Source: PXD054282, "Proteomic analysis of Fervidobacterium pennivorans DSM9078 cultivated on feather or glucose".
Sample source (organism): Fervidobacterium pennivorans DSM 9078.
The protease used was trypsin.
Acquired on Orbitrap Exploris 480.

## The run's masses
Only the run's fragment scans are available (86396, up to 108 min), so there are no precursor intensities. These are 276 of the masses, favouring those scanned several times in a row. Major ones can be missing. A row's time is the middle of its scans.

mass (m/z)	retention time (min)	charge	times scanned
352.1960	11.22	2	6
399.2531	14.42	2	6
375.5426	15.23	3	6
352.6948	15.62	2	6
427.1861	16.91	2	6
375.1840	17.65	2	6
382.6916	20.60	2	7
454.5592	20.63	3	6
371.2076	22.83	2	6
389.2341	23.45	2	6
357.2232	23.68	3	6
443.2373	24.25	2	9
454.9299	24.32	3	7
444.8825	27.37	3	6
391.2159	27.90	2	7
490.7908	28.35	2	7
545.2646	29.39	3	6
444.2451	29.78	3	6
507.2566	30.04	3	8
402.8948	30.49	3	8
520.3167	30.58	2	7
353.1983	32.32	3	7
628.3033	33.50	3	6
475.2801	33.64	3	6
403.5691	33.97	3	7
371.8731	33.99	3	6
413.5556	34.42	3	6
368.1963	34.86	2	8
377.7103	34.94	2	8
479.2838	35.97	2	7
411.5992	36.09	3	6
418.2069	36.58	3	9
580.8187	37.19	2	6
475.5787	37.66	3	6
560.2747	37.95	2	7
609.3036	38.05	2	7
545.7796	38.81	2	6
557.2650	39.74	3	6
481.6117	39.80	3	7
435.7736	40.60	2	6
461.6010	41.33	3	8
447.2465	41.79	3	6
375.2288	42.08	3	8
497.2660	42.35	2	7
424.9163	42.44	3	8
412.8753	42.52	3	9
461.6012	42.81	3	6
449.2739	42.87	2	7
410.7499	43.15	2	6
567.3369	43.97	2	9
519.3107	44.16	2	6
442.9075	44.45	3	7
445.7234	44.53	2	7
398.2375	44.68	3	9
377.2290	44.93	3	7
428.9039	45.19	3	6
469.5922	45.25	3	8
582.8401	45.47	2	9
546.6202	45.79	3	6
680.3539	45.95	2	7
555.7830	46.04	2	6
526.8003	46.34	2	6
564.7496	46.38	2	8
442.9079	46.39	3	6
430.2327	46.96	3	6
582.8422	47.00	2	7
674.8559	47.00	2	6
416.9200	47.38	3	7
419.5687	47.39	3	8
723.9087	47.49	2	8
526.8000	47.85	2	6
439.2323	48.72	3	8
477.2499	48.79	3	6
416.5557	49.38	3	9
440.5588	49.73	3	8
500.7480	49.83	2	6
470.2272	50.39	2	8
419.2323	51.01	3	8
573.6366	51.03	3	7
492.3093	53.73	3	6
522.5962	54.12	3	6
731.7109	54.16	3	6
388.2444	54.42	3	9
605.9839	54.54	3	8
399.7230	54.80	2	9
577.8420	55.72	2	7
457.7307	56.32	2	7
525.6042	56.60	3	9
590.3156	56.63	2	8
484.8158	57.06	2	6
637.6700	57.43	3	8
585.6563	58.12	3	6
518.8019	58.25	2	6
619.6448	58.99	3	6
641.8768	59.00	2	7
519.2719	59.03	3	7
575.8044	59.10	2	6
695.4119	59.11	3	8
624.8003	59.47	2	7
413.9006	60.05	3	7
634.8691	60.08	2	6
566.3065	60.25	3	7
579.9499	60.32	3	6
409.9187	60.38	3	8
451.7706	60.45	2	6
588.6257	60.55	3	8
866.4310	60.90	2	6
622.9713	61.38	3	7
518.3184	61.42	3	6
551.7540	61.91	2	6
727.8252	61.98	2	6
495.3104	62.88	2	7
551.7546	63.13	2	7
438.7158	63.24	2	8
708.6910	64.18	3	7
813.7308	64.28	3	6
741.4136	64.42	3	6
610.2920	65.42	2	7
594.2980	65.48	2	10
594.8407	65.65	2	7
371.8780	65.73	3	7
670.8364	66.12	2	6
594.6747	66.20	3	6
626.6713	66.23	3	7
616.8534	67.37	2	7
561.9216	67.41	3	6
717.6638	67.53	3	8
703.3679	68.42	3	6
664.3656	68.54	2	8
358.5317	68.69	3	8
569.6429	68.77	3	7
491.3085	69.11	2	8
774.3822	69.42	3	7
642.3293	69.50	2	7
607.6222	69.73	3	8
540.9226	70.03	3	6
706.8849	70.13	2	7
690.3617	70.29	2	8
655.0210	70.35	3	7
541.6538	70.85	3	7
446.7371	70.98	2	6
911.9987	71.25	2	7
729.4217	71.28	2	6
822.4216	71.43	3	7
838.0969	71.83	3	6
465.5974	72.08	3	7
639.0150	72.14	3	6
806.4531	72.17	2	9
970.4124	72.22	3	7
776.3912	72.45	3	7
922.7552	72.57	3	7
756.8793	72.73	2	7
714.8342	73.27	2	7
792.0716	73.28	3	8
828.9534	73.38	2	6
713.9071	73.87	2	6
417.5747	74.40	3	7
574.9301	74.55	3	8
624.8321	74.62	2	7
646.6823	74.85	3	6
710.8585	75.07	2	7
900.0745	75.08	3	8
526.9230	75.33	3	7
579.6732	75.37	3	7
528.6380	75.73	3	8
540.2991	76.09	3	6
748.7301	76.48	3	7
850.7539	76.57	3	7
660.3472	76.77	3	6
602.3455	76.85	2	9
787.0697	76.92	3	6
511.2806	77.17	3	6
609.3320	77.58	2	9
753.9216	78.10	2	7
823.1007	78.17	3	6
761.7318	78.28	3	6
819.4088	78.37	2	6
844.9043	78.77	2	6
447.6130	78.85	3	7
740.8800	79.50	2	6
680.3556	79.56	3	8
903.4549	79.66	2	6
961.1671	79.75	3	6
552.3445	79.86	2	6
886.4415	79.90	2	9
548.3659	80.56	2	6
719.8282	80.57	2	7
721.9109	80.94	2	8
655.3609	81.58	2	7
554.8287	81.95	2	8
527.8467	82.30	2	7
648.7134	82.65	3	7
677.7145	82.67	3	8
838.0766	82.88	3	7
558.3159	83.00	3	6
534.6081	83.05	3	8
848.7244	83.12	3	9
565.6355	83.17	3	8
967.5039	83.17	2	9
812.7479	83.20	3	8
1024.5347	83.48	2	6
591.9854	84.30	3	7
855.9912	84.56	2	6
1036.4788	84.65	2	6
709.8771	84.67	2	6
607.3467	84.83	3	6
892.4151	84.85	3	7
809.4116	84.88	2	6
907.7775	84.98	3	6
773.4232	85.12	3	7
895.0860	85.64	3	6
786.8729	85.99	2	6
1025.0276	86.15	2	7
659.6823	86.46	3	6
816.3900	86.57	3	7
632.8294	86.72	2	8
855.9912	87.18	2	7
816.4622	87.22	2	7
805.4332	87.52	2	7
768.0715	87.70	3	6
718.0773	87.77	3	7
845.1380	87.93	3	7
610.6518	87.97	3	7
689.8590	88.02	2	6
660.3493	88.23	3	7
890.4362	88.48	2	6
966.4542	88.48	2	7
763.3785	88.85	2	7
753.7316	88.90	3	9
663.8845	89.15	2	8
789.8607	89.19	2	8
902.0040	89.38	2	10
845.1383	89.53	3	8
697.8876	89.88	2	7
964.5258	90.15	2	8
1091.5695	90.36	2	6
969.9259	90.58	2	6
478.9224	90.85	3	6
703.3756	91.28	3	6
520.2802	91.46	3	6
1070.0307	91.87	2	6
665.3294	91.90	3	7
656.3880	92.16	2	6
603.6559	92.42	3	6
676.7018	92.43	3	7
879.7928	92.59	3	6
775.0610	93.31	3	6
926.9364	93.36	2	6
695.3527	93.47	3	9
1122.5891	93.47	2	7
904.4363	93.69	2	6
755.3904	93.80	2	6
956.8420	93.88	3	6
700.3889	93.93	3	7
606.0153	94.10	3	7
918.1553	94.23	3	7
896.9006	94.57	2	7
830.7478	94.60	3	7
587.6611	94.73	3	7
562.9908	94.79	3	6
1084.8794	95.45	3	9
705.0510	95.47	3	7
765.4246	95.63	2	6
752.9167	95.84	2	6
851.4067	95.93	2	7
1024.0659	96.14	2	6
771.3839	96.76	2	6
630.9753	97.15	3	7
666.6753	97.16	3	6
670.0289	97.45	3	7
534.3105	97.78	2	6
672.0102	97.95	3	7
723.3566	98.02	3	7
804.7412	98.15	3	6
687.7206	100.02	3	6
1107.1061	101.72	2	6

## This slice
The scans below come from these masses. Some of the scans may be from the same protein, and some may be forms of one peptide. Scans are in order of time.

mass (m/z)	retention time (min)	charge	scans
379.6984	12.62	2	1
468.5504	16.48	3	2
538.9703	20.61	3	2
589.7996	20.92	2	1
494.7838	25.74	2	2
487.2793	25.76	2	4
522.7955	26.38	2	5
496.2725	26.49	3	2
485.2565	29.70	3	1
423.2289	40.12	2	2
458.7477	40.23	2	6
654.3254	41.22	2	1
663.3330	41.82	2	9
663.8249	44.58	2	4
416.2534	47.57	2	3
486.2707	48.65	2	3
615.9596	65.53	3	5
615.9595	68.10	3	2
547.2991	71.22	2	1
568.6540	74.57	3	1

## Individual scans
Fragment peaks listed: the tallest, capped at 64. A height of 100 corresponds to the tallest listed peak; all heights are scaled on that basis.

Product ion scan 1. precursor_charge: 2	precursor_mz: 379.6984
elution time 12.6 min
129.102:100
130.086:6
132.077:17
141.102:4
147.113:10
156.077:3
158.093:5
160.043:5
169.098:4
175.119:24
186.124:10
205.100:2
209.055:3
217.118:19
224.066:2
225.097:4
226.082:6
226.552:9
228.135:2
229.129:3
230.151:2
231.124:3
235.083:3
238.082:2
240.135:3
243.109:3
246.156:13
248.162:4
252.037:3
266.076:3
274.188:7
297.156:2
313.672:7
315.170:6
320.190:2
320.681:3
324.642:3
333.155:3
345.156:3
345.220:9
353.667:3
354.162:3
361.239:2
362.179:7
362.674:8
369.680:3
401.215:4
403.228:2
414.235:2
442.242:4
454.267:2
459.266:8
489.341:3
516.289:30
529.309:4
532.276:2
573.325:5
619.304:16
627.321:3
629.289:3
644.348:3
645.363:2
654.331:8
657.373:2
Matched peaks:
m/z 516.289: y5
m/z 175.119: y1
m/z 246.156: y2
m/z 459.266: y4
m/z 226.082: b2-NH3
m/z 158.093: y1-NH3
m/z 225.097: b2-H2O
m/z 442.242: y4-NH3
m/z 243.109: b2
m/z 627.321: y6-NH3
m/z 644.348: y6
m/z 229.129: y2-NH3
Proposed sequence: NQGNVAR
Est. probability: 99%
Protein: ABC-type dipeptide transport system, periplasmic component (Ferpe_0761, H9UBI5)

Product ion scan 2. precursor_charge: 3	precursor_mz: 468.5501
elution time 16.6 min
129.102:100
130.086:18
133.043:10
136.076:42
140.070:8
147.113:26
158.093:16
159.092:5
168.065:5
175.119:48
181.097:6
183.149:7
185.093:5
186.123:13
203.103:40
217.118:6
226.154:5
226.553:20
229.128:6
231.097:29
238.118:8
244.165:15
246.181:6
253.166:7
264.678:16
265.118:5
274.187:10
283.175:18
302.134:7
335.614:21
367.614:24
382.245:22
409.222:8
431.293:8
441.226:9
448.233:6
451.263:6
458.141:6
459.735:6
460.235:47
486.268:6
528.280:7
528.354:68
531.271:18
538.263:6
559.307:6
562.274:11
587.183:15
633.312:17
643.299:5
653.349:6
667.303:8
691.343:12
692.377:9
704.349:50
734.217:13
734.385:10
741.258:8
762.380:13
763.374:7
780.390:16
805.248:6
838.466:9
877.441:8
Matched peaks:
m/z 129.102: y1-H2O
m/z 528.354: y5
m/z 136.076: immonium Y
m/z 147.113: y1
m/z 382.245: int(PGKV)
m/z 130.086: y1-NH3
m/z 283.175: int(PGK)
m/z 264.678: y5^2
m/z 587.183: b4
m/z 734.217: b5
m/z 741.258: b6-CH4SO
m/z 431.293: y4
m/z 458.141: b3
m/z 805.248: b6
m/z 246.181: y2
Proposed sequence: MYM[+31.9898]EM[+15.9949]AAPGKVK
Est. probability: 55%
Other possibilities: M[+31.9898]YMEM[+15.9949]AAPGKVK (35%)
Same sequence; the site is what is uncertain.
Protein: ABC-type dipeptide transport system, periplasmic component (Ferpe_0761, H9UBI5)

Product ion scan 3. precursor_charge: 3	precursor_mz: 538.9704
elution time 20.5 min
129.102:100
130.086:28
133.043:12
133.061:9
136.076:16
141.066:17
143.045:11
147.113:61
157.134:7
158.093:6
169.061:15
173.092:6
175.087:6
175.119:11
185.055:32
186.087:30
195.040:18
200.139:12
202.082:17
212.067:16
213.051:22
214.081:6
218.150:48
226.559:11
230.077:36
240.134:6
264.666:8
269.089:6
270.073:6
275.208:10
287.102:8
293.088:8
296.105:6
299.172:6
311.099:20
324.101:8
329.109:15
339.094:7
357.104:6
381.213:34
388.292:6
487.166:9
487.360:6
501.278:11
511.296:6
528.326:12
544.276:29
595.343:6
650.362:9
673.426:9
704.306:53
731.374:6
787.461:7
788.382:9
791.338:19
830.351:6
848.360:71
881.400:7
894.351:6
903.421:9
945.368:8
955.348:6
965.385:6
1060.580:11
Matched peaks:
m/z 129.102: y1-H2O
m/z 147.113: y1
m/z 186.087: b2
m/z 130.086: y1-NH3
m/z 169.061: b2-NH3
m/z 1060.580: y9
m/z 275.208: y2
m/z 650.362: y11-NH3^2
m/z 673.426: y6
m/z 787.461: y7
m/z 158.093: a2
m/z 487.360: y4
m/z 388.292: y3
m/z 299.172: b3
Proposed sequence: ANLQKAW[+15.9949]NGEVLKK
Est. probability: 75%
Protein: ABC-type dipeptide transport system, periplasmic component (Ferpe_0761, H9UBI5), if the peptide is right

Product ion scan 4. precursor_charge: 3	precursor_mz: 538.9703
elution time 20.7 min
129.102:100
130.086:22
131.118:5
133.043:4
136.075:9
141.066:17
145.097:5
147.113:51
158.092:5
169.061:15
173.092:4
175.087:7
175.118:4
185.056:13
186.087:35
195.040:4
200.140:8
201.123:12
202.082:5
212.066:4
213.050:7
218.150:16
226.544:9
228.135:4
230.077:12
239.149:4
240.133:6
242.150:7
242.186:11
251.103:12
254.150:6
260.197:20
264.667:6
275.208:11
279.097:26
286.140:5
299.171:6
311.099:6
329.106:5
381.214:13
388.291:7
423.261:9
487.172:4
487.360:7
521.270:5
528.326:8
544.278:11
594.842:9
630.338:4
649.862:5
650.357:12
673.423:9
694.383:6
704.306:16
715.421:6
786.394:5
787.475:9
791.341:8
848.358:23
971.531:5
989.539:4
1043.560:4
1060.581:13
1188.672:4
Matched peaks:
m/z 129.102: y1-H2O
m/z 147.113: y1
m/z 186.087: b2
m/z 130.086: y1-NH3
m/z 169.061: b2-NH3
m/z 1060.581: y9
m/z 650.357: y11-NH3^2
m/z 275.208: y2
m/z 594.842: y10^2
m/z 673.423: y6
m/z 487.360: y4
m/z 388.291: y3
m/z 299.171: b3
m/z 649.862: y11-H2O^2
m/z 158.092: a2
m/z 286.140: int(GEV)
m/z 971.531: y8-H2O
m/z 1188.672: y10
m/z 1043.560: y9-NH3
m/z 989.539: y8
Proposed sequence: ANLQKAW[+15.9949]NGEVLKK
Est. probability: 75%
Protein: ABC-type dipeptide transport system, periplasmic component (Ferpe_0761, H9UBI5), if the peptide is right

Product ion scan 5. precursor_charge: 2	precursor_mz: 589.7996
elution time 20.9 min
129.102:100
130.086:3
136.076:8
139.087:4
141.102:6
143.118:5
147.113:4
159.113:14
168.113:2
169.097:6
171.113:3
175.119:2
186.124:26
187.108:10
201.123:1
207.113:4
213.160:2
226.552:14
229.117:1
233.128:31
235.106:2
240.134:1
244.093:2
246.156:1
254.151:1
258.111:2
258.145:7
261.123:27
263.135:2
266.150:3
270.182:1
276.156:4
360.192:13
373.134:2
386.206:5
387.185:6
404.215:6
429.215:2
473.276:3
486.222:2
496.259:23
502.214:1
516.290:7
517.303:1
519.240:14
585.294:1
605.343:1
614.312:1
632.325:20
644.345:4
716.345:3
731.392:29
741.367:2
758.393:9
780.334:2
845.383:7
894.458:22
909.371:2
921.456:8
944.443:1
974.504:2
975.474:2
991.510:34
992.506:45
Relative to scan 1, the neutral mass is about 420.20 Da heavier. Shared peaks include scan 1's y1, y2, y5 and y6.
Matched peaks:
m/z 159.113: a2
m/z 187.108: b2
m/z 758.393: y7
m/z 921.456: y8
m/z 136.076: immonium Y
m/z 258.145: b3
m/z 516.290: y5
m/z 169.097: b2-H2O
m/z 644.345: y6
m/z 741.367: y7-NH3
m/z 175.119: y1
m/z 975.474: y9-NH3
m/z 246.156: y2
m/z 240.134: b3-H2O
Proposed sequence: SVAYNQGNVAR
Est. probability: 98%
Protein: ABC-type dipeptide transport system, periplasmic component (Ferpe_0761, H9UBI5)

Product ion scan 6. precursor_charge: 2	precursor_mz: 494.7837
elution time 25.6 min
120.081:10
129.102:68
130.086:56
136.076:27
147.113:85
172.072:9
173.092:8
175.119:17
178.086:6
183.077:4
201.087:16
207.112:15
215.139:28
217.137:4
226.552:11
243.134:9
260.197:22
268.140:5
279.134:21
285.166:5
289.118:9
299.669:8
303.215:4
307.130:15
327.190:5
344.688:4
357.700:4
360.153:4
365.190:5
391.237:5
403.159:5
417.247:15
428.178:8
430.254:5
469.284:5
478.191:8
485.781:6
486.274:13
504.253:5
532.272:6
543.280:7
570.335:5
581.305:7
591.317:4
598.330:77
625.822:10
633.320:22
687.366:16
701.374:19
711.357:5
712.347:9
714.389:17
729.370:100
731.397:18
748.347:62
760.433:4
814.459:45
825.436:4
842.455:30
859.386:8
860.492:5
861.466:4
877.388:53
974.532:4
Matched peaks:
m/z 729.370: b6
m/z 147.113: y1
m/z 598.330: b5
m/z 129.102: y1-H2O
m/z 130.086: y1-NH3
m/z 814.459: a7
m/z 842.455: b7
m/z 260.197: y2
m/z 701.374: a6
m/z 201.087: int(AE)
m/z 486.274: prec-NH3^2
m/z 712.347: b6-NH3
m/z 299.669: b5^2
m/z 173.092: int(AE-CO)
m/z 581.305: b5-NH3
m/z 485.781: prec-H2O^2
m/z 711.357: b6-H2O
m/z 268.140: b2-NH3
m/z 391.237: y3
m/z 285.166: b2
m/z 570.335: a5
m/z 469.284: b4
m/z 365.190: b6^2
m/z 591.317: y5
m/z 825.436: b7-NH3
m/z 183.077: int(AE-H2O)
Proposed sequence: QRIAEMIK
Est. probability: 99%
Protein: ABC-type dipeptide transport system, periplasmic component (Ferpe_0761, H9UBI5)
Another precursor seems to contribute: IEDTDLER, charge 2, m/z 495.74; its peaks: y1 175.119, b2 243.134, y3 417.247, y4 532.272, y5 633.320, y6 748.347, y7 877.388

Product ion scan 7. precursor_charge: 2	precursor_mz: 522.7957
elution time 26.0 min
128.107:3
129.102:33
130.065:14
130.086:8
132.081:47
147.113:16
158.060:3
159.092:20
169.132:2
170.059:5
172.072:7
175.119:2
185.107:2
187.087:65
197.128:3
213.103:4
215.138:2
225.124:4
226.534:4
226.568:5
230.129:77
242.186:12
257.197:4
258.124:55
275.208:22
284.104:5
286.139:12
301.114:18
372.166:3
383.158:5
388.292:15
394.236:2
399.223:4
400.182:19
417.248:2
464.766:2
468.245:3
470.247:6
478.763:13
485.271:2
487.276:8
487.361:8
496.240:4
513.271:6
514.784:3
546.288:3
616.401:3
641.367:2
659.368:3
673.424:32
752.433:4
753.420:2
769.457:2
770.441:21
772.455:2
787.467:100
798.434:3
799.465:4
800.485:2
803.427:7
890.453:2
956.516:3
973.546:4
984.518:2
Matched peaks:
m/z 787.467: y7
m/z 230.129: a2
m/z 258.124: b2
m/z 129.102: y1-H2O
m/z 673.424: y6
m/z 275.208: y2
m/z 770.441: y7-NH3
m/z 159.092: immonium W
m/z 400.182: int(NGEV)
m/z 301.114: int(NGE)
m/z 147.113: y1
m/z 388.292: y3
m/z 478.763: y8-NH3^2
m/z 242.186: int(LK)
m/z 286.139: int(GEV)
m/z 130.086: y1-NH3
m/z 487.361: y4
m/z 487.276: y8^2
m/z 172.072: int(NG)
m/z 973.546: y8
m/z 399.223: int(GEVL)
m/z 257.197: y2-H2O
m/z 616.401: y5
m/z 372.166: b3
m/z 956.516: y8-NH3
m/z 769.457: y7-H2O
m/z 394.236: y7^2
Proposed sequence: AWNGEVLKK
Est. probability: 99%
Protein: ABC-type dipeptide transport system, periplasmic component (Ferpe_0761, H9UBI5)

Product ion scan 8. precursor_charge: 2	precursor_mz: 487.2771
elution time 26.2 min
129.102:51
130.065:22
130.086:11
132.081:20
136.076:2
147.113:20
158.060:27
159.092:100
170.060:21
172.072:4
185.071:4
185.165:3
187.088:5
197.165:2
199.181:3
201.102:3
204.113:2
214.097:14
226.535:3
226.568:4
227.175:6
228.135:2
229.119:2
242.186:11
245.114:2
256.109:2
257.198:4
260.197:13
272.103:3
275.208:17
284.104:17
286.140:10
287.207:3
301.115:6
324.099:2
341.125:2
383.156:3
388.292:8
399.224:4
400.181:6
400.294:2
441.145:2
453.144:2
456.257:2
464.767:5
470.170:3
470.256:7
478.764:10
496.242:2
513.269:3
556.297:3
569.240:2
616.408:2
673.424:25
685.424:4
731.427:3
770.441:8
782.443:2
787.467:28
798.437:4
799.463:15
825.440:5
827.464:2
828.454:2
Relative to scan 7, this peptide measures about 71.04 Da lighter. Shared peaks include that scan's y1, y2, y3, y5, y6 and y7.
Matched peaks:
m/z 159.092: immonium W
m/z 129.102: y1-H2O
m/z 787.467: y7
m/z 673.424: y6
m/z 147.113: y1
m/z 284.104: b2-NH3
m/z 275.208: y2
m/z 242.186: int(LK)
m/z 130.086: y1-NH3
m/z 478.764: prec-NH3^2
m/z 286.140: int(GEV)
m/z 388.292: y3
m/z 770.441: y7-NH3
m/z 400.181: int(NGEV)
m/z 301.115: int(NGE)
m/z 257.198: y2-H2O
m/z 399.224: int(GEVL)
m/z 172.072: int(NG)
m/z 470.170: b4-NH3
m/z 616.408: y5
m/z 341.125: b3-NH3
m/z 569.240: b5-NH3
m/z 229.119: int(EV)
Proposed sequence: WNGEVLKK
Est. probability: 99%
Protein: ABC-type dipeptide transport system, periplasmic component (Ferpe_0761, H9UBI5)

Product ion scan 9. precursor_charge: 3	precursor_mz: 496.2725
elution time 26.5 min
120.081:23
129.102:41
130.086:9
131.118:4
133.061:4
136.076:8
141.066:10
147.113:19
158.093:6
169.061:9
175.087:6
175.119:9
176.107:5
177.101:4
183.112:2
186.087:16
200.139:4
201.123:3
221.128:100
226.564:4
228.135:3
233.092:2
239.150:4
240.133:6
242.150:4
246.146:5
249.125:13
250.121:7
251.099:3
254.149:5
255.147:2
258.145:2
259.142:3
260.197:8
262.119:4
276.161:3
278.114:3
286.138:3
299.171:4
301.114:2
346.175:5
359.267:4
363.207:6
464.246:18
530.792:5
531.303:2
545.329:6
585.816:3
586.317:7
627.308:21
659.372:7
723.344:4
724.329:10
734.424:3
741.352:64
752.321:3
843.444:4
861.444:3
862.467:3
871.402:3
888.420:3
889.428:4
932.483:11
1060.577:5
Matched peaks:
m/z 129.102: y1-H2O
m/z 147.113: y1
m/z 186.087: b2
m/z 932.483: y8
m/z 130.086: y1-NH3
m/z 169.061: b2-NH3
m/z 260.197: y2
m/z 659.372: y6
m/z 158.093: a2
m/z 545.329: y5
m/z 1060.577: y9
m/z 530.792: y9^2
m/z 299.171: b3
m/z 359.267: y3
m/z 585.816: y10-H2O^2
m/z 286.138: int(GEV)
m/z 861.444: y7
m/z 301.114: int(NGE)
Proposed sequence: ANLQKAW[+15.9949]NGEVLK
Est. probability: 90%
Protein: ABC-type dipeptide transport system, periplasmic component (Ferpe_0761, H9UBI5)

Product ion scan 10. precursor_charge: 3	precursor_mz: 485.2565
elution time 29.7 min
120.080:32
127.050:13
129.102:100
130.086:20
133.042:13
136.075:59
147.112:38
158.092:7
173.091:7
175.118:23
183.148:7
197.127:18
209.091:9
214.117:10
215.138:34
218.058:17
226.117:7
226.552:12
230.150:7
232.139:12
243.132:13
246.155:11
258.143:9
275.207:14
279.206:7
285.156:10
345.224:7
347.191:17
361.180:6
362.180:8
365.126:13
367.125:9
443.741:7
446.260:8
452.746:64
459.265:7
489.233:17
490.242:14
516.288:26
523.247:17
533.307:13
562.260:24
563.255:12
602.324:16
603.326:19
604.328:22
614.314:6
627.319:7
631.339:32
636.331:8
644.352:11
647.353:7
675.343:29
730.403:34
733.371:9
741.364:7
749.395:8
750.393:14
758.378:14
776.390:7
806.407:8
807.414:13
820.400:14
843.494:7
Compared with scan 5, this peptide measures about 275.16 Da heavier. Shared peaks include that scan's y1, y2, y5 and y6. Shifted by that mass: that scan's b3 to 533.307 (b5 here).
Matched peaks:
m/z 136.075: immonium Y
m/z 120.080: immonium F
m/z 516.288: y5
m/z 175.118: y1
m/z 533.307: b5
m/z 644.352: y6
m/z 246.155: y2
m/z 285.156: int(NVA)
m/z 258.143: int(SVA)
m/z 459.265: y4
m/z 345.224: y3
m/z 158.092: y1-NH3
m/z 627.319: y6-NH3
m/z 741.364: y7-NH3
Proposed sequence: KFSVAYNQGNVAR
Est. probability: 99%
Protein: ABC-type dipeptide transport system, periplasmic component (Ferpe_0761, H9UBI5)

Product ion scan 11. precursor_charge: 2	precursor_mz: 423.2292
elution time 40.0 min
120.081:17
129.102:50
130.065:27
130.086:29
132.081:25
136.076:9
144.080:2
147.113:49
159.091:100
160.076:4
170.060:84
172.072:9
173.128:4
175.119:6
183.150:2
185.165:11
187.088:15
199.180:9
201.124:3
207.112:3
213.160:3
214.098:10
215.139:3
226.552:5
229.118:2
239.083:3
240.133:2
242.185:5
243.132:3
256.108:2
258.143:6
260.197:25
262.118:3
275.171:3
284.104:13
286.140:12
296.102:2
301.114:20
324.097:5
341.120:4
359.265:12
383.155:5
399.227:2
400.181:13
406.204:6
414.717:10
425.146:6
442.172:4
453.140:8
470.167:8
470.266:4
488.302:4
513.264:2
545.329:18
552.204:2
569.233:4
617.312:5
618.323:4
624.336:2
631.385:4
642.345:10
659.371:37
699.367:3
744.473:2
Against scan 8, this peptide measures about 128.10 Da lighter. The peaks in common include that scan's y1. Moved by the same mass: that scan's y3 to 260.197 (y2 here), y6 to 545.329 (y5 here), y7 to 659.371 (y6 here).
Matched peaks:
m/z 159.091: immonium W
m/z 129.102: y1-H2O
m/z 147.113: y1
m/z 659.371: y6
m/z 130.086: y1-NH3
m/z 260.197: y2
m/z 301.114: int(NGE)
m/z 545.329: y5
m/z 284.104: b2-NH3
m/z 400.181: int(NGEV)
m/z 359.265: y3
m/z 286.140: int(GEV)
m/z 185.165: int(VL-CO)
m/z 642.345: y6-NH3
m/z 414.717: prec-NH3^2
m/z 172.072: int(NG)
m/z 470.167: b4-NH3
m/z 242.185: y2-H2O
m/z 569.233: b5-NH3
m/z 341.120: b3-NH3
m/z 201.124: int(EV-CO)
m/z 213.160: int(VL)
m/z 229.118: int(EV)
m/z 399.227: int(GEVL)
Proposed sequence: WNGEVLK
Est. probability: 99%
Protein: ABC-type dipeptide transport system, periplasmic component (Ferpe_0761, H9UBI5)

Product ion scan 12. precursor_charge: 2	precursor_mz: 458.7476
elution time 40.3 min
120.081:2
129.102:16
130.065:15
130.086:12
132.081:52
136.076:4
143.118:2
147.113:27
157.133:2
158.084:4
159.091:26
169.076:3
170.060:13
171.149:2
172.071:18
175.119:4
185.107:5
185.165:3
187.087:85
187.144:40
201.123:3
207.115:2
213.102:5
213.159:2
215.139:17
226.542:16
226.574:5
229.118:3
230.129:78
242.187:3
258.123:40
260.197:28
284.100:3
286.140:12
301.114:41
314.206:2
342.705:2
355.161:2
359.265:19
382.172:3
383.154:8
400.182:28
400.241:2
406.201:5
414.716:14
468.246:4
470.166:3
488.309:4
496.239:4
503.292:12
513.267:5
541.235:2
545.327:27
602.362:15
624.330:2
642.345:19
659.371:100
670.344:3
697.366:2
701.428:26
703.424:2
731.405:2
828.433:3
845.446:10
Compared with scan 11, the neutral mass is about 71.04 Da heavier. Recurring here: scan 11's y1, y2, y3, y5 and y6.
Matched peaks:
m/z 659.371: y6
m/z 230.129: a2
m/z 301.114: int(NGE)
m/z 258.123: b2
m/z 260.197: y2
m/z 400.182: int(NGEV)
m/z 147.113: y1
m/z 545.327: y5
m/z 159.091: immonium W
m/z 359.265: y3
m/z 642.345: y6-NH3
m/z 172.071: int(NG)
m/z 129.102: y1-H2O
m/z 414.716: y7-NH3^2
m/z 130.086: y1-NH3
m/z 286.140: int(GEV)
m/z 845.446: y7
m/z 488.309: y4
m/z 185.165: int(VL-CO)
m/z 201.123: int(EV-CO)
m/z 229.118: int(EV)
m/z 242.187: y2-H2O
m/z 213.159: int(VL)
Proposed sequence: AWNGEVLK
Est. probability: 99%
Protein: ABC-type dipeptide transport system, periplasmic component (Ferpe_0761, H9UBI5)
Another precursor seems to contribute: TLVVSQIR, charge 2, m/z 458.28; its peaks: y1 175.119, b2 215.139, b3 314.206, y4 503.292, y5 602.362, y6 701.428

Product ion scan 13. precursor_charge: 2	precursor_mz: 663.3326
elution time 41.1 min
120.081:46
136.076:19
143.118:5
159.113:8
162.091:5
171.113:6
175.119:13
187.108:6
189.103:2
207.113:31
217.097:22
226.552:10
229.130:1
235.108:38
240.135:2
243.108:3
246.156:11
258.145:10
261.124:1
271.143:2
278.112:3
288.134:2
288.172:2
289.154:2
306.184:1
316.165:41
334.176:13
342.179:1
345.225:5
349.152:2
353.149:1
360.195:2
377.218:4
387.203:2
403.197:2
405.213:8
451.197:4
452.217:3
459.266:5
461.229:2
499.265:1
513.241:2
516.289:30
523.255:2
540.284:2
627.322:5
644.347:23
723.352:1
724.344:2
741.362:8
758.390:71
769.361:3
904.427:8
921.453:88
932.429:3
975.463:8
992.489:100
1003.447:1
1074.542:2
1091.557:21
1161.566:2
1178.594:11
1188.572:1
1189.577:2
Compared with scan 10, the neutral mass is about 128.10 Da lighter. The peaks in common include scan 10's y1, y2, y3, y4, y5 and y6. Shifted by that mass: that scan's b5 to 405.213 (b4 here).
Matched peaks:
m/z 992.489: y9
m/z 921.453: y8
m/z 758.390: y7
m/z 120.081: immonium F
m/z 316.165: b3-H2O
m/z 235.108: b2
m/z 207.113: a2
m/z 516.289: y5
m/z 644.347: y6
m/z 217.097: b2-H2O
m/z 1091.557: y10
m/z 136.076: immonium Y
m/z 175.119: y1
m/z 334.176: b3
m/z 246.156: y2
m/z 1178.594: y11
m/z 258.145: int(SVA)
m/z 904.427: y8-NH3
m/z 405.213: b4
m/z 741.362: y7-NH3
m/z 159.113: int(SV-CO)
m/z 975.463: y9-NH3
m/z 187.108: int(SV)
m/z 171.113: int(VA)
m/z 459.266: y4
m/z 345.225: y3
m/z 627.322: y6-NH3
m/z 143.118: int(VA-CO)
m/z 377.218: a4
m/z 243.108: int(NQ)
m/z 278.112: int(YN)
m/z 461.229: y8^2
m/z 387.203: b4-H2O
m/z 240.135: int(SVA-H2O)
m/z 1161.566: y11-NH3
m/z 349.152: int(AYN)
m/z 342.179: int(GNVA)
m/z 306.184: a3
m/z 229.130: y2-NH3
m/z 499.265: y5-NH3
Proposed sequence: FSVAYNQGNVAR
Est. probability: 99%
Protein: ABC-type dipeptide transport system, periplasmic component (Ferpe_0761, H9UBI5)

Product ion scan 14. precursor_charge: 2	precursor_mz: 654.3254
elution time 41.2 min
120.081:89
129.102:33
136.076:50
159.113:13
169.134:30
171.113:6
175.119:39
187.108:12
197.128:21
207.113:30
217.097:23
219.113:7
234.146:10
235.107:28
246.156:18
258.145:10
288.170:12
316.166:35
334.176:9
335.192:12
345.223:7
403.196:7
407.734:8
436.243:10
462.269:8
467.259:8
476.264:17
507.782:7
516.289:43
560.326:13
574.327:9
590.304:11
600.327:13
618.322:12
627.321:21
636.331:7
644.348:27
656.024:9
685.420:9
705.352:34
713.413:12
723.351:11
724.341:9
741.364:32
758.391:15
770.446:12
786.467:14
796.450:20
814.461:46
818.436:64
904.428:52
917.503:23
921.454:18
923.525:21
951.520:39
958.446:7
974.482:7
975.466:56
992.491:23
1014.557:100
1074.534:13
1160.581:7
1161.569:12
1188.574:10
Matched peaks: no assignments
Proposed sequence: no peptide assigned

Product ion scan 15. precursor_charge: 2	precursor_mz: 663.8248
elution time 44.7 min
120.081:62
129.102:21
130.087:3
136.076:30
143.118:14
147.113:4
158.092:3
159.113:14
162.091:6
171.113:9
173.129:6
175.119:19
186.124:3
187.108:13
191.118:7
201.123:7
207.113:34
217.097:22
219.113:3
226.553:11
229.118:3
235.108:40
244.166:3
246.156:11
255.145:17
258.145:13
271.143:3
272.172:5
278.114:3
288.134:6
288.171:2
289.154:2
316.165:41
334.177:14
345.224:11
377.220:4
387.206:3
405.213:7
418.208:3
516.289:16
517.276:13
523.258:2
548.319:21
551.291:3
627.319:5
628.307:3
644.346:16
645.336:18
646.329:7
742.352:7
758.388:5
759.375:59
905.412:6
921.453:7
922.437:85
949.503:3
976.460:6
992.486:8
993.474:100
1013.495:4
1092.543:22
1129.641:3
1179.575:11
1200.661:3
Matched peaks:
m/z 993.474: y9
m/z 922.437: y8
m/z 120.081: immonium F
m/z 759.375: y7
m/z 316.165: b3-H2O
m/z 235.108: b2
m/z 207.113: a2
m/z 136.076: immonium Y
m/z 217.097: b2-H2O
m/z 1092.543: y10
m/z 175.119: y1
m/z 645.336: y6
m/z 334.177: b3
m/z 159.113: int(SV-CO)
m/z 143.118: int(VA-CO)
m/z 258.145: int(SVA)
m/z 517.276: y5
m/z 187.108: int(SV)
m/z 345.224: y3
m/z 1179.575: y11
m/z 246.156: y2
m/z 171.113: int(VA)
m/z 405.213: b4
m/z 742.352: y7-NH3
m/z 905.412: y8-NH3
m/z 377.220: a4
m/z 628.307: y6-NH3
m/z 387.206: b4-H2O
m/z 158.092: y1-NH3
m/z 278.114: int(YN)
Proposed sequence: FSVAYNQGN[+0.9840]VAR
Est. probability: 45%
Other possibilities: FSVAYNQ[+0.9840]GNVAR (45%); FSVAYN[+0.9840]QGNVAR (10%)
Same sequence; the site is what is uncertain.
Protein: ABC-type dipeptide transport system, periplasmic component (Ferpe_0761, H9UBI5)

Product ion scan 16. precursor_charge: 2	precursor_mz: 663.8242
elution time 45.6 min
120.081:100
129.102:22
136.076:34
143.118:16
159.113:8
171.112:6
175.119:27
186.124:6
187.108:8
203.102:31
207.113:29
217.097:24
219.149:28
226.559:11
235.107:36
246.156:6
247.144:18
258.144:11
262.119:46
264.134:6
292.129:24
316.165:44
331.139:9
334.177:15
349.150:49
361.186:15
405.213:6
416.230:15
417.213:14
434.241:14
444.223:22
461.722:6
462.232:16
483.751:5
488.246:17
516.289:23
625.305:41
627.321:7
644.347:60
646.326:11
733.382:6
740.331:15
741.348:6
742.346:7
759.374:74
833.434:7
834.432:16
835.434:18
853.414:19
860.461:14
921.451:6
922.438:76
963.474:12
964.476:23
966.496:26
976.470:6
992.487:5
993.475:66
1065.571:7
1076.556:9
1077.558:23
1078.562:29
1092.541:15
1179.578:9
Relative to scan 13, the neutral mass is about 0.98 Da heavier. Recurring here: scan 13's b2, b3, b4, y1, y2, y5 and y6. Shifted by that mass, divided by the ion's charge: scan 13's y7 to 759.374, y8 to 922.438, y8^2 to 461.722, y9 to 993.475, y10 to 1092.541.
Matched peaks:
m/z 120.081: immonium F
m/z 922.438: y8
m/z 759.374: y7
m/z 993.475: y9
m/z 644.347: y6
m/z 316.165: b3-H2O
m/z 235.107: b2
m/z 136.076: immonium Y
m/z 207.113: a2
m/z 175.119: y1
m/z 217.097: b2-H2O
m/z 516.289: y5
m/z 143.118: int(VA-CO)
m/z 1092.541: y10
m/z 334.177: b3
m/z 258.144: int(SVA)
m/z 1179.578: y11
m/z 187.108: int(SV)
m/z 159.113: int(SV-CO)
m/z 627.321: y6-NH3
m/z 742.346: y7-NH3
m/z 461.722: y8^2
m/z 171.112: int(VA)
m/z 405.213: b4
m/z 246.156: y2
Proposed sequence: FSVAYN[+0.9840]QGNVAR
Est. probability: 98%
Protein: ABC-type dipeptide transport system, periplasmic component (Ferpe_0761, H9UBI5)

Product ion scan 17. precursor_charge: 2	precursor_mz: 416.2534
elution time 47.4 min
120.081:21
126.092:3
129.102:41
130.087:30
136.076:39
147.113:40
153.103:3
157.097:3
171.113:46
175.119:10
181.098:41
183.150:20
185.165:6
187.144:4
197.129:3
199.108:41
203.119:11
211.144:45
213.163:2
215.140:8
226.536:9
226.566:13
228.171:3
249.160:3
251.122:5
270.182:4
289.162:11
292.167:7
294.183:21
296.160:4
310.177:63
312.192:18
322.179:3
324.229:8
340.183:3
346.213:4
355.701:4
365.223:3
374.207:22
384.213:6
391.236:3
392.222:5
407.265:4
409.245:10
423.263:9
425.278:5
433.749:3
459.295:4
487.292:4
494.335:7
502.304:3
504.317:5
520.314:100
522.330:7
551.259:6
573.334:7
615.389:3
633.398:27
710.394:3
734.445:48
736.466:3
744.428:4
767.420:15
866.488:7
Matched peaks:
m/z 520.314: y4
m/z 310.177: y2
m/z 734.445: y6
m/z 171.113: a2
m/z 211.144: int(LP)
m/z 129.102: y1-H2O
m/z 199.108: b2
m/z 181.098: b2-H2O
m/z 147.113: y1
m/z 136.076: immonium Y
m/z 130.087: y1-NH3
m/z 633.398: y5
m/z 374.207: int(PLY)
m/z 294.183: b3-H2O
m/z 183.150: int(LP-CO)
m/z 312.192: b3
m/z 409.245: b4
m/z 423.263: y3
m/z 324.229: int(LPL)
m/z 215.140: int(TL)
m/z 522.330: b5
m/z 292.167: y2-H2O
m/z 494.335: a5
m/z 425.278: int(TLPL)
m/z 504.317: b5-H2O
m/z 187.144: int(TL-CO)
m/z 487.292: int(LPLY)
m/z 502.304: y4-H2O
m/z 391.236: b4-H2O
m/z 197.129: int(TL-H2O)
Proposed sequence: PTLPLYK
Est. probability: 99%
Protein: ABC-type dipeptide transport system, periplasmic component (Ferpe_0761, H9UBI5)

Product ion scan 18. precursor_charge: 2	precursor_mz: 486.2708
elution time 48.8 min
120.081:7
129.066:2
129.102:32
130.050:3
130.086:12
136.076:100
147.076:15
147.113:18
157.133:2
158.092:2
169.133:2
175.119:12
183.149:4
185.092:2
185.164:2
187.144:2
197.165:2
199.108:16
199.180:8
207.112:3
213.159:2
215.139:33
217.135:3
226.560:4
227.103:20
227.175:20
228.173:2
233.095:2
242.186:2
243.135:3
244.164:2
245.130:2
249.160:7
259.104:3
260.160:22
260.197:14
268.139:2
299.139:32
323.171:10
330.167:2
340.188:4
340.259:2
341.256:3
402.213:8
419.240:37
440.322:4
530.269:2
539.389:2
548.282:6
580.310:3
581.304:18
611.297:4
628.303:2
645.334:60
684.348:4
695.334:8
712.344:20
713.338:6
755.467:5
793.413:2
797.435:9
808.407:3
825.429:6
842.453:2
Against scan 6, this peptide measures about 17.03 Da lighter. Recurring here: scan 6's y1 and y2. Shifted by that mass: scan 6's b2 to 268.139, b5 to 581.304, b6 to 712.344, b7 to 825.429.
Matched peaks:
m/z 129.102: y1-H2O
m/z 712.344: b6
m/z 581.304: b5
m/z 147.113: y1
m/z 260.197: y2
m/z 130.086: y1-NH3
m/z 797.435: a7
m/z 825.429: b7
m/z 684.348: a6
m/z 808.407: b7-NH3
m/z 242.186: y2-H2O
m/z 268.139: b2
Proposed sequence: [-17.0265]-QRIAEMIK
Est. probability: 90%
Protein: ABC-type dipeptide transport system, periplasmic component (Ferpe_0761, H9UBI5)

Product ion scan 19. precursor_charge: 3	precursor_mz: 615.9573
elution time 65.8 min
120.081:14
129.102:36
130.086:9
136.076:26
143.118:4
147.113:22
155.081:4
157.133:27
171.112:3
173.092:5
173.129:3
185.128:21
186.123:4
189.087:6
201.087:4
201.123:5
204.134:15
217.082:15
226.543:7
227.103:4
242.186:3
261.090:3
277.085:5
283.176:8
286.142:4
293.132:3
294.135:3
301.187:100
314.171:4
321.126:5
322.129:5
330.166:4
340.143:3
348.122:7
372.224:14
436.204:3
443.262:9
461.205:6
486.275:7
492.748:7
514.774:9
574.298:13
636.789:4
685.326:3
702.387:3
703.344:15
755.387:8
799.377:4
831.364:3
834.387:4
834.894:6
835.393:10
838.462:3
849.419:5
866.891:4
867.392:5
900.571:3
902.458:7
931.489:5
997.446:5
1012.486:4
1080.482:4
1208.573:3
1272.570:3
Matched peaks:
m/z 301.187: y3
m/z 129.102: y1-H2O
m/z 157.133: a2
m/z 136.076: immonium Y
m/z 147.113: y1
m/z 185.128: b2
m/z 703.344: y7
m/z 204.134: y2
m/z 372.224: y4
m/z 574.298: b5
m/z 835.393: y15-CH4SO^2 isotope
m/z 443.262: y5
m/z 130.086: y1-NH3
m/z 283.176: y3-H2O
m/z 348.122: int(AEM[+15.9949])
m/z 834.894: y15-CH4SO^2
m/z 461.205: b4
m/z 849.419: b7
m/z 277.085: int(EM[+15.9949])
m/z 173.092: int(AE-CO)
m/z 997.446: y9
m/z 867.392: y15^2 isotope
m/z 314.171: b3
m/z 201.087: int(AE)
m/z 155.081: int(PG)
m/z 834.387: y8
m/z 186.123: y2-H2O
m/z 799.377: y14-CH4SO^2
m/z 866.891: y15^2
m/z 1012.486: b8
m/z 1080.482: y10-CH4SO
m/z 636.789: b10^2
m/z 261.090: int(ME)
m/z 831.364: y14^2
m/z 702.387: b6
m/z 1208.573: y11-CH4SO
m/z 242.186: int(IK)
m/z 1272.570: b10
m/z 685.326: y7-H2O
Proposed sequence: IAEM[+15.9949]IKM[+15.9949]YMEMAAPGK
Est. probability: 99%
Protein: ABC-type dipeptide transport system, periplasmic component (Ferpe_0761, H9UBI5)

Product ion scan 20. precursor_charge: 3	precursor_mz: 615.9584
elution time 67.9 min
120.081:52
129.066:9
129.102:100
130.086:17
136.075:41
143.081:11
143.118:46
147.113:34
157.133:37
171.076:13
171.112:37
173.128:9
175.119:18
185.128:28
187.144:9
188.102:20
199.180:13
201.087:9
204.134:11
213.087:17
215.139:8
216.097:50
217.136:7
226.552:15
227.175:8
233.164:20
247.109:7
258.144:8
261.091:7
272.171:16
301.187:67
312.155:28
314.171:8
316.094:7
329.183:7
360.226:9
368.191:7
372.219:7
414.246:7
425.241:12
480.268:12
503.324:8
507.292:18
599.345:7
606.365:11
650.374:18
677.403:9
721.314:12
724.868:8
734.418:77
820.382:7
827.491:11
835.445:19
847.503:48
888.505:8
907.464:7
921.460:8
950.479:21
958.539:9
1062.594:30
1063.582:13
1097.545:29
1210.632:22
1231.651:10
Matched peaks:
m/z 129.102: y1-H2O
m/z 301.187: y3
m/z 136.075: immonium Y
m/z 157.133: a2
m/z 147.113: y1
m/z 185.128: b2
m/z 130.086: y1-NH3
m/z 204.134: y2
m/z 314.171: b3
m/z 372.219: y4
Proposed sequence: IAEMIKMYM[+15.9949]EM[+15.9949]AAPGK
Est. probability: 25%
Other possibilities: IAEMIKM[+15.9949]YM[+15.9949]EMAAPGK (25%); IAEM[+15.9949]IKMYM[+15.9949]EMAAPGK (15%); IAEMIKM[+15.9949]YMEM[+15.9949]AAPGK (10%)
Same sequence; the site is what is uncertain.
Protein: ABC-type dipeptide transport system, periplasmic component (Ferpe_0761, H9UBI5), if the peptide is right
Another precursor seems to contribute: AVSQLGAVFNVK, charge 2, m/z 616.85; its peaks: b2 171.112, b3 258.144, y3 360.226, y4 507.292, y7 734.418, y8 847.503, y10 1062.594

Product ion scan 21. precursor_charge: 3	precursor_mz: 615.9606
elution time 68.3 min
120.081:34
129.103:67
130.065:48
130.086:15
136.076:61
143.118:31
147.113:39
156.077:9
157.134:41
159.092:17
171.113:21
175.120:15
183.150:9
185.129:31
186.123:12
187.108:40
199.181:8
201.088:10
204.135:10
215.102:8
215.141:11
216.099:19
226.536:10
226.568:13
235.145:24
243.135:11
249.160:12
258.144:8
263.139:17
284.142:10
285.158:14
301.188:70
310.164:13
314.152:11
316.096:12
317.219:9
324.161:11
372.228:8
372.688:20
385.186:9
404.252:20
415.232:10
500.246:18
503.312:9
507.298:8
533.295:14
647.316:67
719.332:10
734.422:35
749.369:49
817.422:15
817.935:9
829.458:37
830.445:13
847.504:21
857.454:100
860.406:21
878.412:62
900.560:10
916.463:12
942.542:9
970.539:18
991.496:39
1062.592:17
Same precursor as scan 19, but 3 min later. A modification may sit on another residue here, which would move the fragments between the two sites. Recurring here: scan 19's b2, y1, y2, y3 and y4.
Matched peaks:
m/z 301.188: y3
m/z 129.103: y1-H2O
m/z 136.076: immonium Y
m/z 157.134: a2
m/z 187.108: y2-NH3
m/z 147.113: y1
m/z 185.129: b2
m/z 130.086: y1-NH3
m/z 186.123: y2-H2O
m/z 204.135: y2
m/z 372.228: y4
Proposed sequence: IAEMIKMYM[+15.9949]EM[+15.9949]AAPGK
Est. probability: 65%
Other possibilities: IAEMIKM[+15.9949]YMEM[+15.9949]AAPGK (5%); IAEM[+15.9949]IKMYMEM[+15.9949]AAPGK (5%)
Same sequence; the site is what is uncertain.
Protein: ABC-type dipeptide transport system, periplasmic component (Ferpe_0761, H9UBI5), if the peptide is right
Another precursor seems to contribute: AVSQLGAVFNVK, charge 2, m/z 616.85; its peaks: b2 171.113, b3 258.144, y4 507.298, y7 734.422, y8 847.504, y10 1062.592

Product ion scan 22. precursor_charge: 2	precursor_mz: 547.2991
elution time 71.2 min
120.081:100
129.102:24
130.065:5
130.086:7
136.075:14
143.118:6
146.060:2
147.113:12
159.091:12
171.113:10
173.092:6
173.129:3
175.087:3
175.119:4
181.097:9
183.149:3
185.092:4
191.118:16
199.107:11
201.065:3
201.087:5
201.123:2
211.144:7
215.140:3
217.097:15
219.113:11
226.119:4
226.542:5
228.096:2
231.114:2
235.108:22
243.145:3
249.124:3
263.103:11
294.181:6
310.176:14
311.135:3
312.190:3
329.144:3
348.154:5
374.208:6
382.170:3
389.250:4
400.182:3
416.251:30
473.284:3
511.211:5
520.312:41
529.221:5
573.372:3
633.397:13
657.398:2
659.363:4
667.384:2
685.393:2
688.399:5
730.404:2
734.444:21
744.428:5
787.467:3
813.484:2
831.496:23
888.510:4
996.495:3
Compared with scan 17, the neutral mass is about 262.09 Da heavier. Shared peaks include that scan's y1, y2, y4, y5 and y6.
Matched peaks:
m/z 120.081: immonium F
m/z 520.312: y4
m/z 416.251: y7^2
m/z 129.102: y1-H2O
m/z 831.496: y7
m/z 235.108: a2
m/z 734.444: y6
m/z 136.075: immonium Y
m/z 310.176: y2
m/z 633.397: y5
m/z 147.113: y1
m/z 199.107: int(PT)
m/z 263.103: b2
m/z 171.113: int(PT-CO)
m/z 181.097: int(PT-H2O)
m/z 211.144: int(LP)
m/z 130.086: y1-NH3
m/z 294.181: int(PTL-H2O)
m/z 374.208: int(PLY)
m/z 312.190: int(PTL)
m/z 183.149: int(LP-CO)
m/z 215.140: int(TL)
m/z 813.484: y7-H2O
m/z 685.393: int(PTLPLY)
Proposed sequence: FDPTLPLYK
Est. probability: 99%
Protein: ABC-type dipeptide transport system, periplasmic component (Ferpe_0761, H9UBI5)

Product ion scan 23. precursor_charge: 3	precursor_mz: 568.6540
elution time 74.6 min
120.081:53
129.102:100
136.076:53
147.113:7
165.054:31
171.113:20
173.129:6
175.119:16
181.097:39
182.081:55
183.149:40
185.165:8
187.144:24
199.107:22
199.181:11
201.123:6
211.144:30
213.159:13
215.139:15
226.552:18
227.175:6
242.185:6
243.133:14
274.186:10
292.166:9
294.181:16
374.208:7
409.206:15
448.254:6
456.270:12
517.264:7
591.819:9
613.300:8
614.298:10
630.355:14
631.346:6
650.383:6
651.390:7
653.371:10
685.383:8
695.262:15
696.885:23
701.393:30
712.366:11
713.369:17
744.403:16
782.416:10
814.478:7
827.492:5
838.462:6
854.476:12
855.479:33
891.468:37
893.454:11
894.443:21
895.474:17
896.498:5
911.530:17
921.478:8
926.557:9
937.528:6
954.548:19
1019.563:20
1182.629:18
Compared with scan 17, this peptide measures about 872.45 Da heavier. Recurring here: that scan's b2. Moved by the same mass: that scan's y1 to 1019.563 (y8 here), y2 to 1182.629 (y9 here).
Matched peaks:
m/z 136.076: immonium Y
m/z 120.081: immonium F
m/z 181.097: b2-H2O
m/z 891.468: y7
m/z 696.885: y11^2
m/z 199.107: b2
m/z 1019.563: y8
m/z 171.113: a2
m/z 1182.629: y9
m/z 175.119: y1
m/z 744.403: y6
m/z 294.181: b3-H2O
m/z 630.355: y5
m/z 274.186: y2
m/z 591.819: y9^2
m/z 685.383: b6
m/z 517.264: y4
m/z 374.208: int(PLY)
Proposed sequence: PTLPLYKFNLNEVR
Est. probability: 99%
Protein: ABC-type dipeptide transport system, periplasmic component (Ferpe_0761, H9UBI5)

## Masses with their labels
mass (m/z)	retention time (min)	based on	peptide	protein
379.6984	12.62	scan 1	NQGNVAR	ABC-type dipeptide transport system, periplasmic component (H9UBI5)
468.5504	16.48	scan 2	MYM[+31.9898]EM[+15.9949]AAPGKVK (site uncertain)	ABC-type dipeptide transport system, periplasmic component (H9UBI5)
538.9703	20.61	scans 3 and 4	ANLQKAW[+15.9949]NGEVLKK (uncertain)	ABC-type dipeptide transport system, periplasmic component (H9UBI5), if the peptide is right
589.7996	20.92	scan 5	SVAYNQGNVAR	ABC-type dipeptide transport system, periplasmic component (H9UBI5)
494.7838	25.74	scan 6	QRIAEMIK	ABC-type dipeptide transport system, periplasmic component (H9UBI5)
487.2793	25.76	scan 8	WNGEVLKK	ABC-type dipeptide transport system, periplasmic component (H9UBI5)
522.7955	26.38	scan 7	AWNGEVLKK	ABC-type dipeptide transport system, periplasmic component (H9UBI5)
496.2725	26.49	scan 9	ANLQKAW[+15.9949]NGEVLK	ABC-type dipeptide transport system, periplasmic component (H9UBI5)
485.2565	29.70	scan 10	KFSVAYNQGNVAR	ABC-type dipeptide transport system, periplasmic component (H9UBI5)
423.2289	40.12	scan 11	WNGEVLK	ABC-type dipeptide transport system, periplasmic component (H9UBI5)
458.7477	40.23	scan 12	AWNGEVLK	ABC-type dipeptide transport system, periplasmic component (H9UBI5)
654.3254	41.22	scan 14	no label	-
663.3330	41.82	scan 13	FSVAYNQGNVAR	ABC-type dipeptide transport system, periplasmic component (H9UBI5)
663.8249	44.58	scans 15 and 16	FSVAYN[+0.9840]QGNVAR	ABC-type dipeptide transport system, periplasmic component (H9UBI5)
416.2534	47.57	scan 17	PTLPLYK	ABC-type dipeptide transport system, periplasmic component (H9UBI5)
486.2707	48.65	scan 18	[-17.0265]-QRIAEMIK	ABC-type dipeptide transport system, periplasmic component (H9UBI5)
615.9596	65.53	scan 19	IAEM[+15.9949]IKM[+15.9949]YMEMAAPGK	ABC-type dipeptide transport system, periplasmic component (H9UBI5)
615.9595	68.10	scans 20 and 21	IAEMIKMYM[+15.9949]EM[+15.9949]AAPGK (uncertain)	ABC-type dipeptide transport system, periplasmic component (H9UBI5), if the peptide is right
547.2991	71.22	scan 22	FDPTLPLYK	ABC-type dipeptide transport system, periplasmic component (H9UBI5)
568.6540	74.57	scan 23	PTLPLYKFNLNEVR	ABC-type dipeptide transport system, periplasmic component (H9UBI5)

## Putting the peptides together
- Scans 1, 2, 5, 6, 7, 8, 9, 10, 11, 12, 13, 15, 16, 17, 18, 19, 22 and 23: 15 peptides of ABC-type dipeptide transport system, periplasmic component (Ferpe_0761, H9UBI5). These scans cover residues 409-438 and 441-473 of its 615 residues. Scans 3, 4, 20 and 21 may belong here too.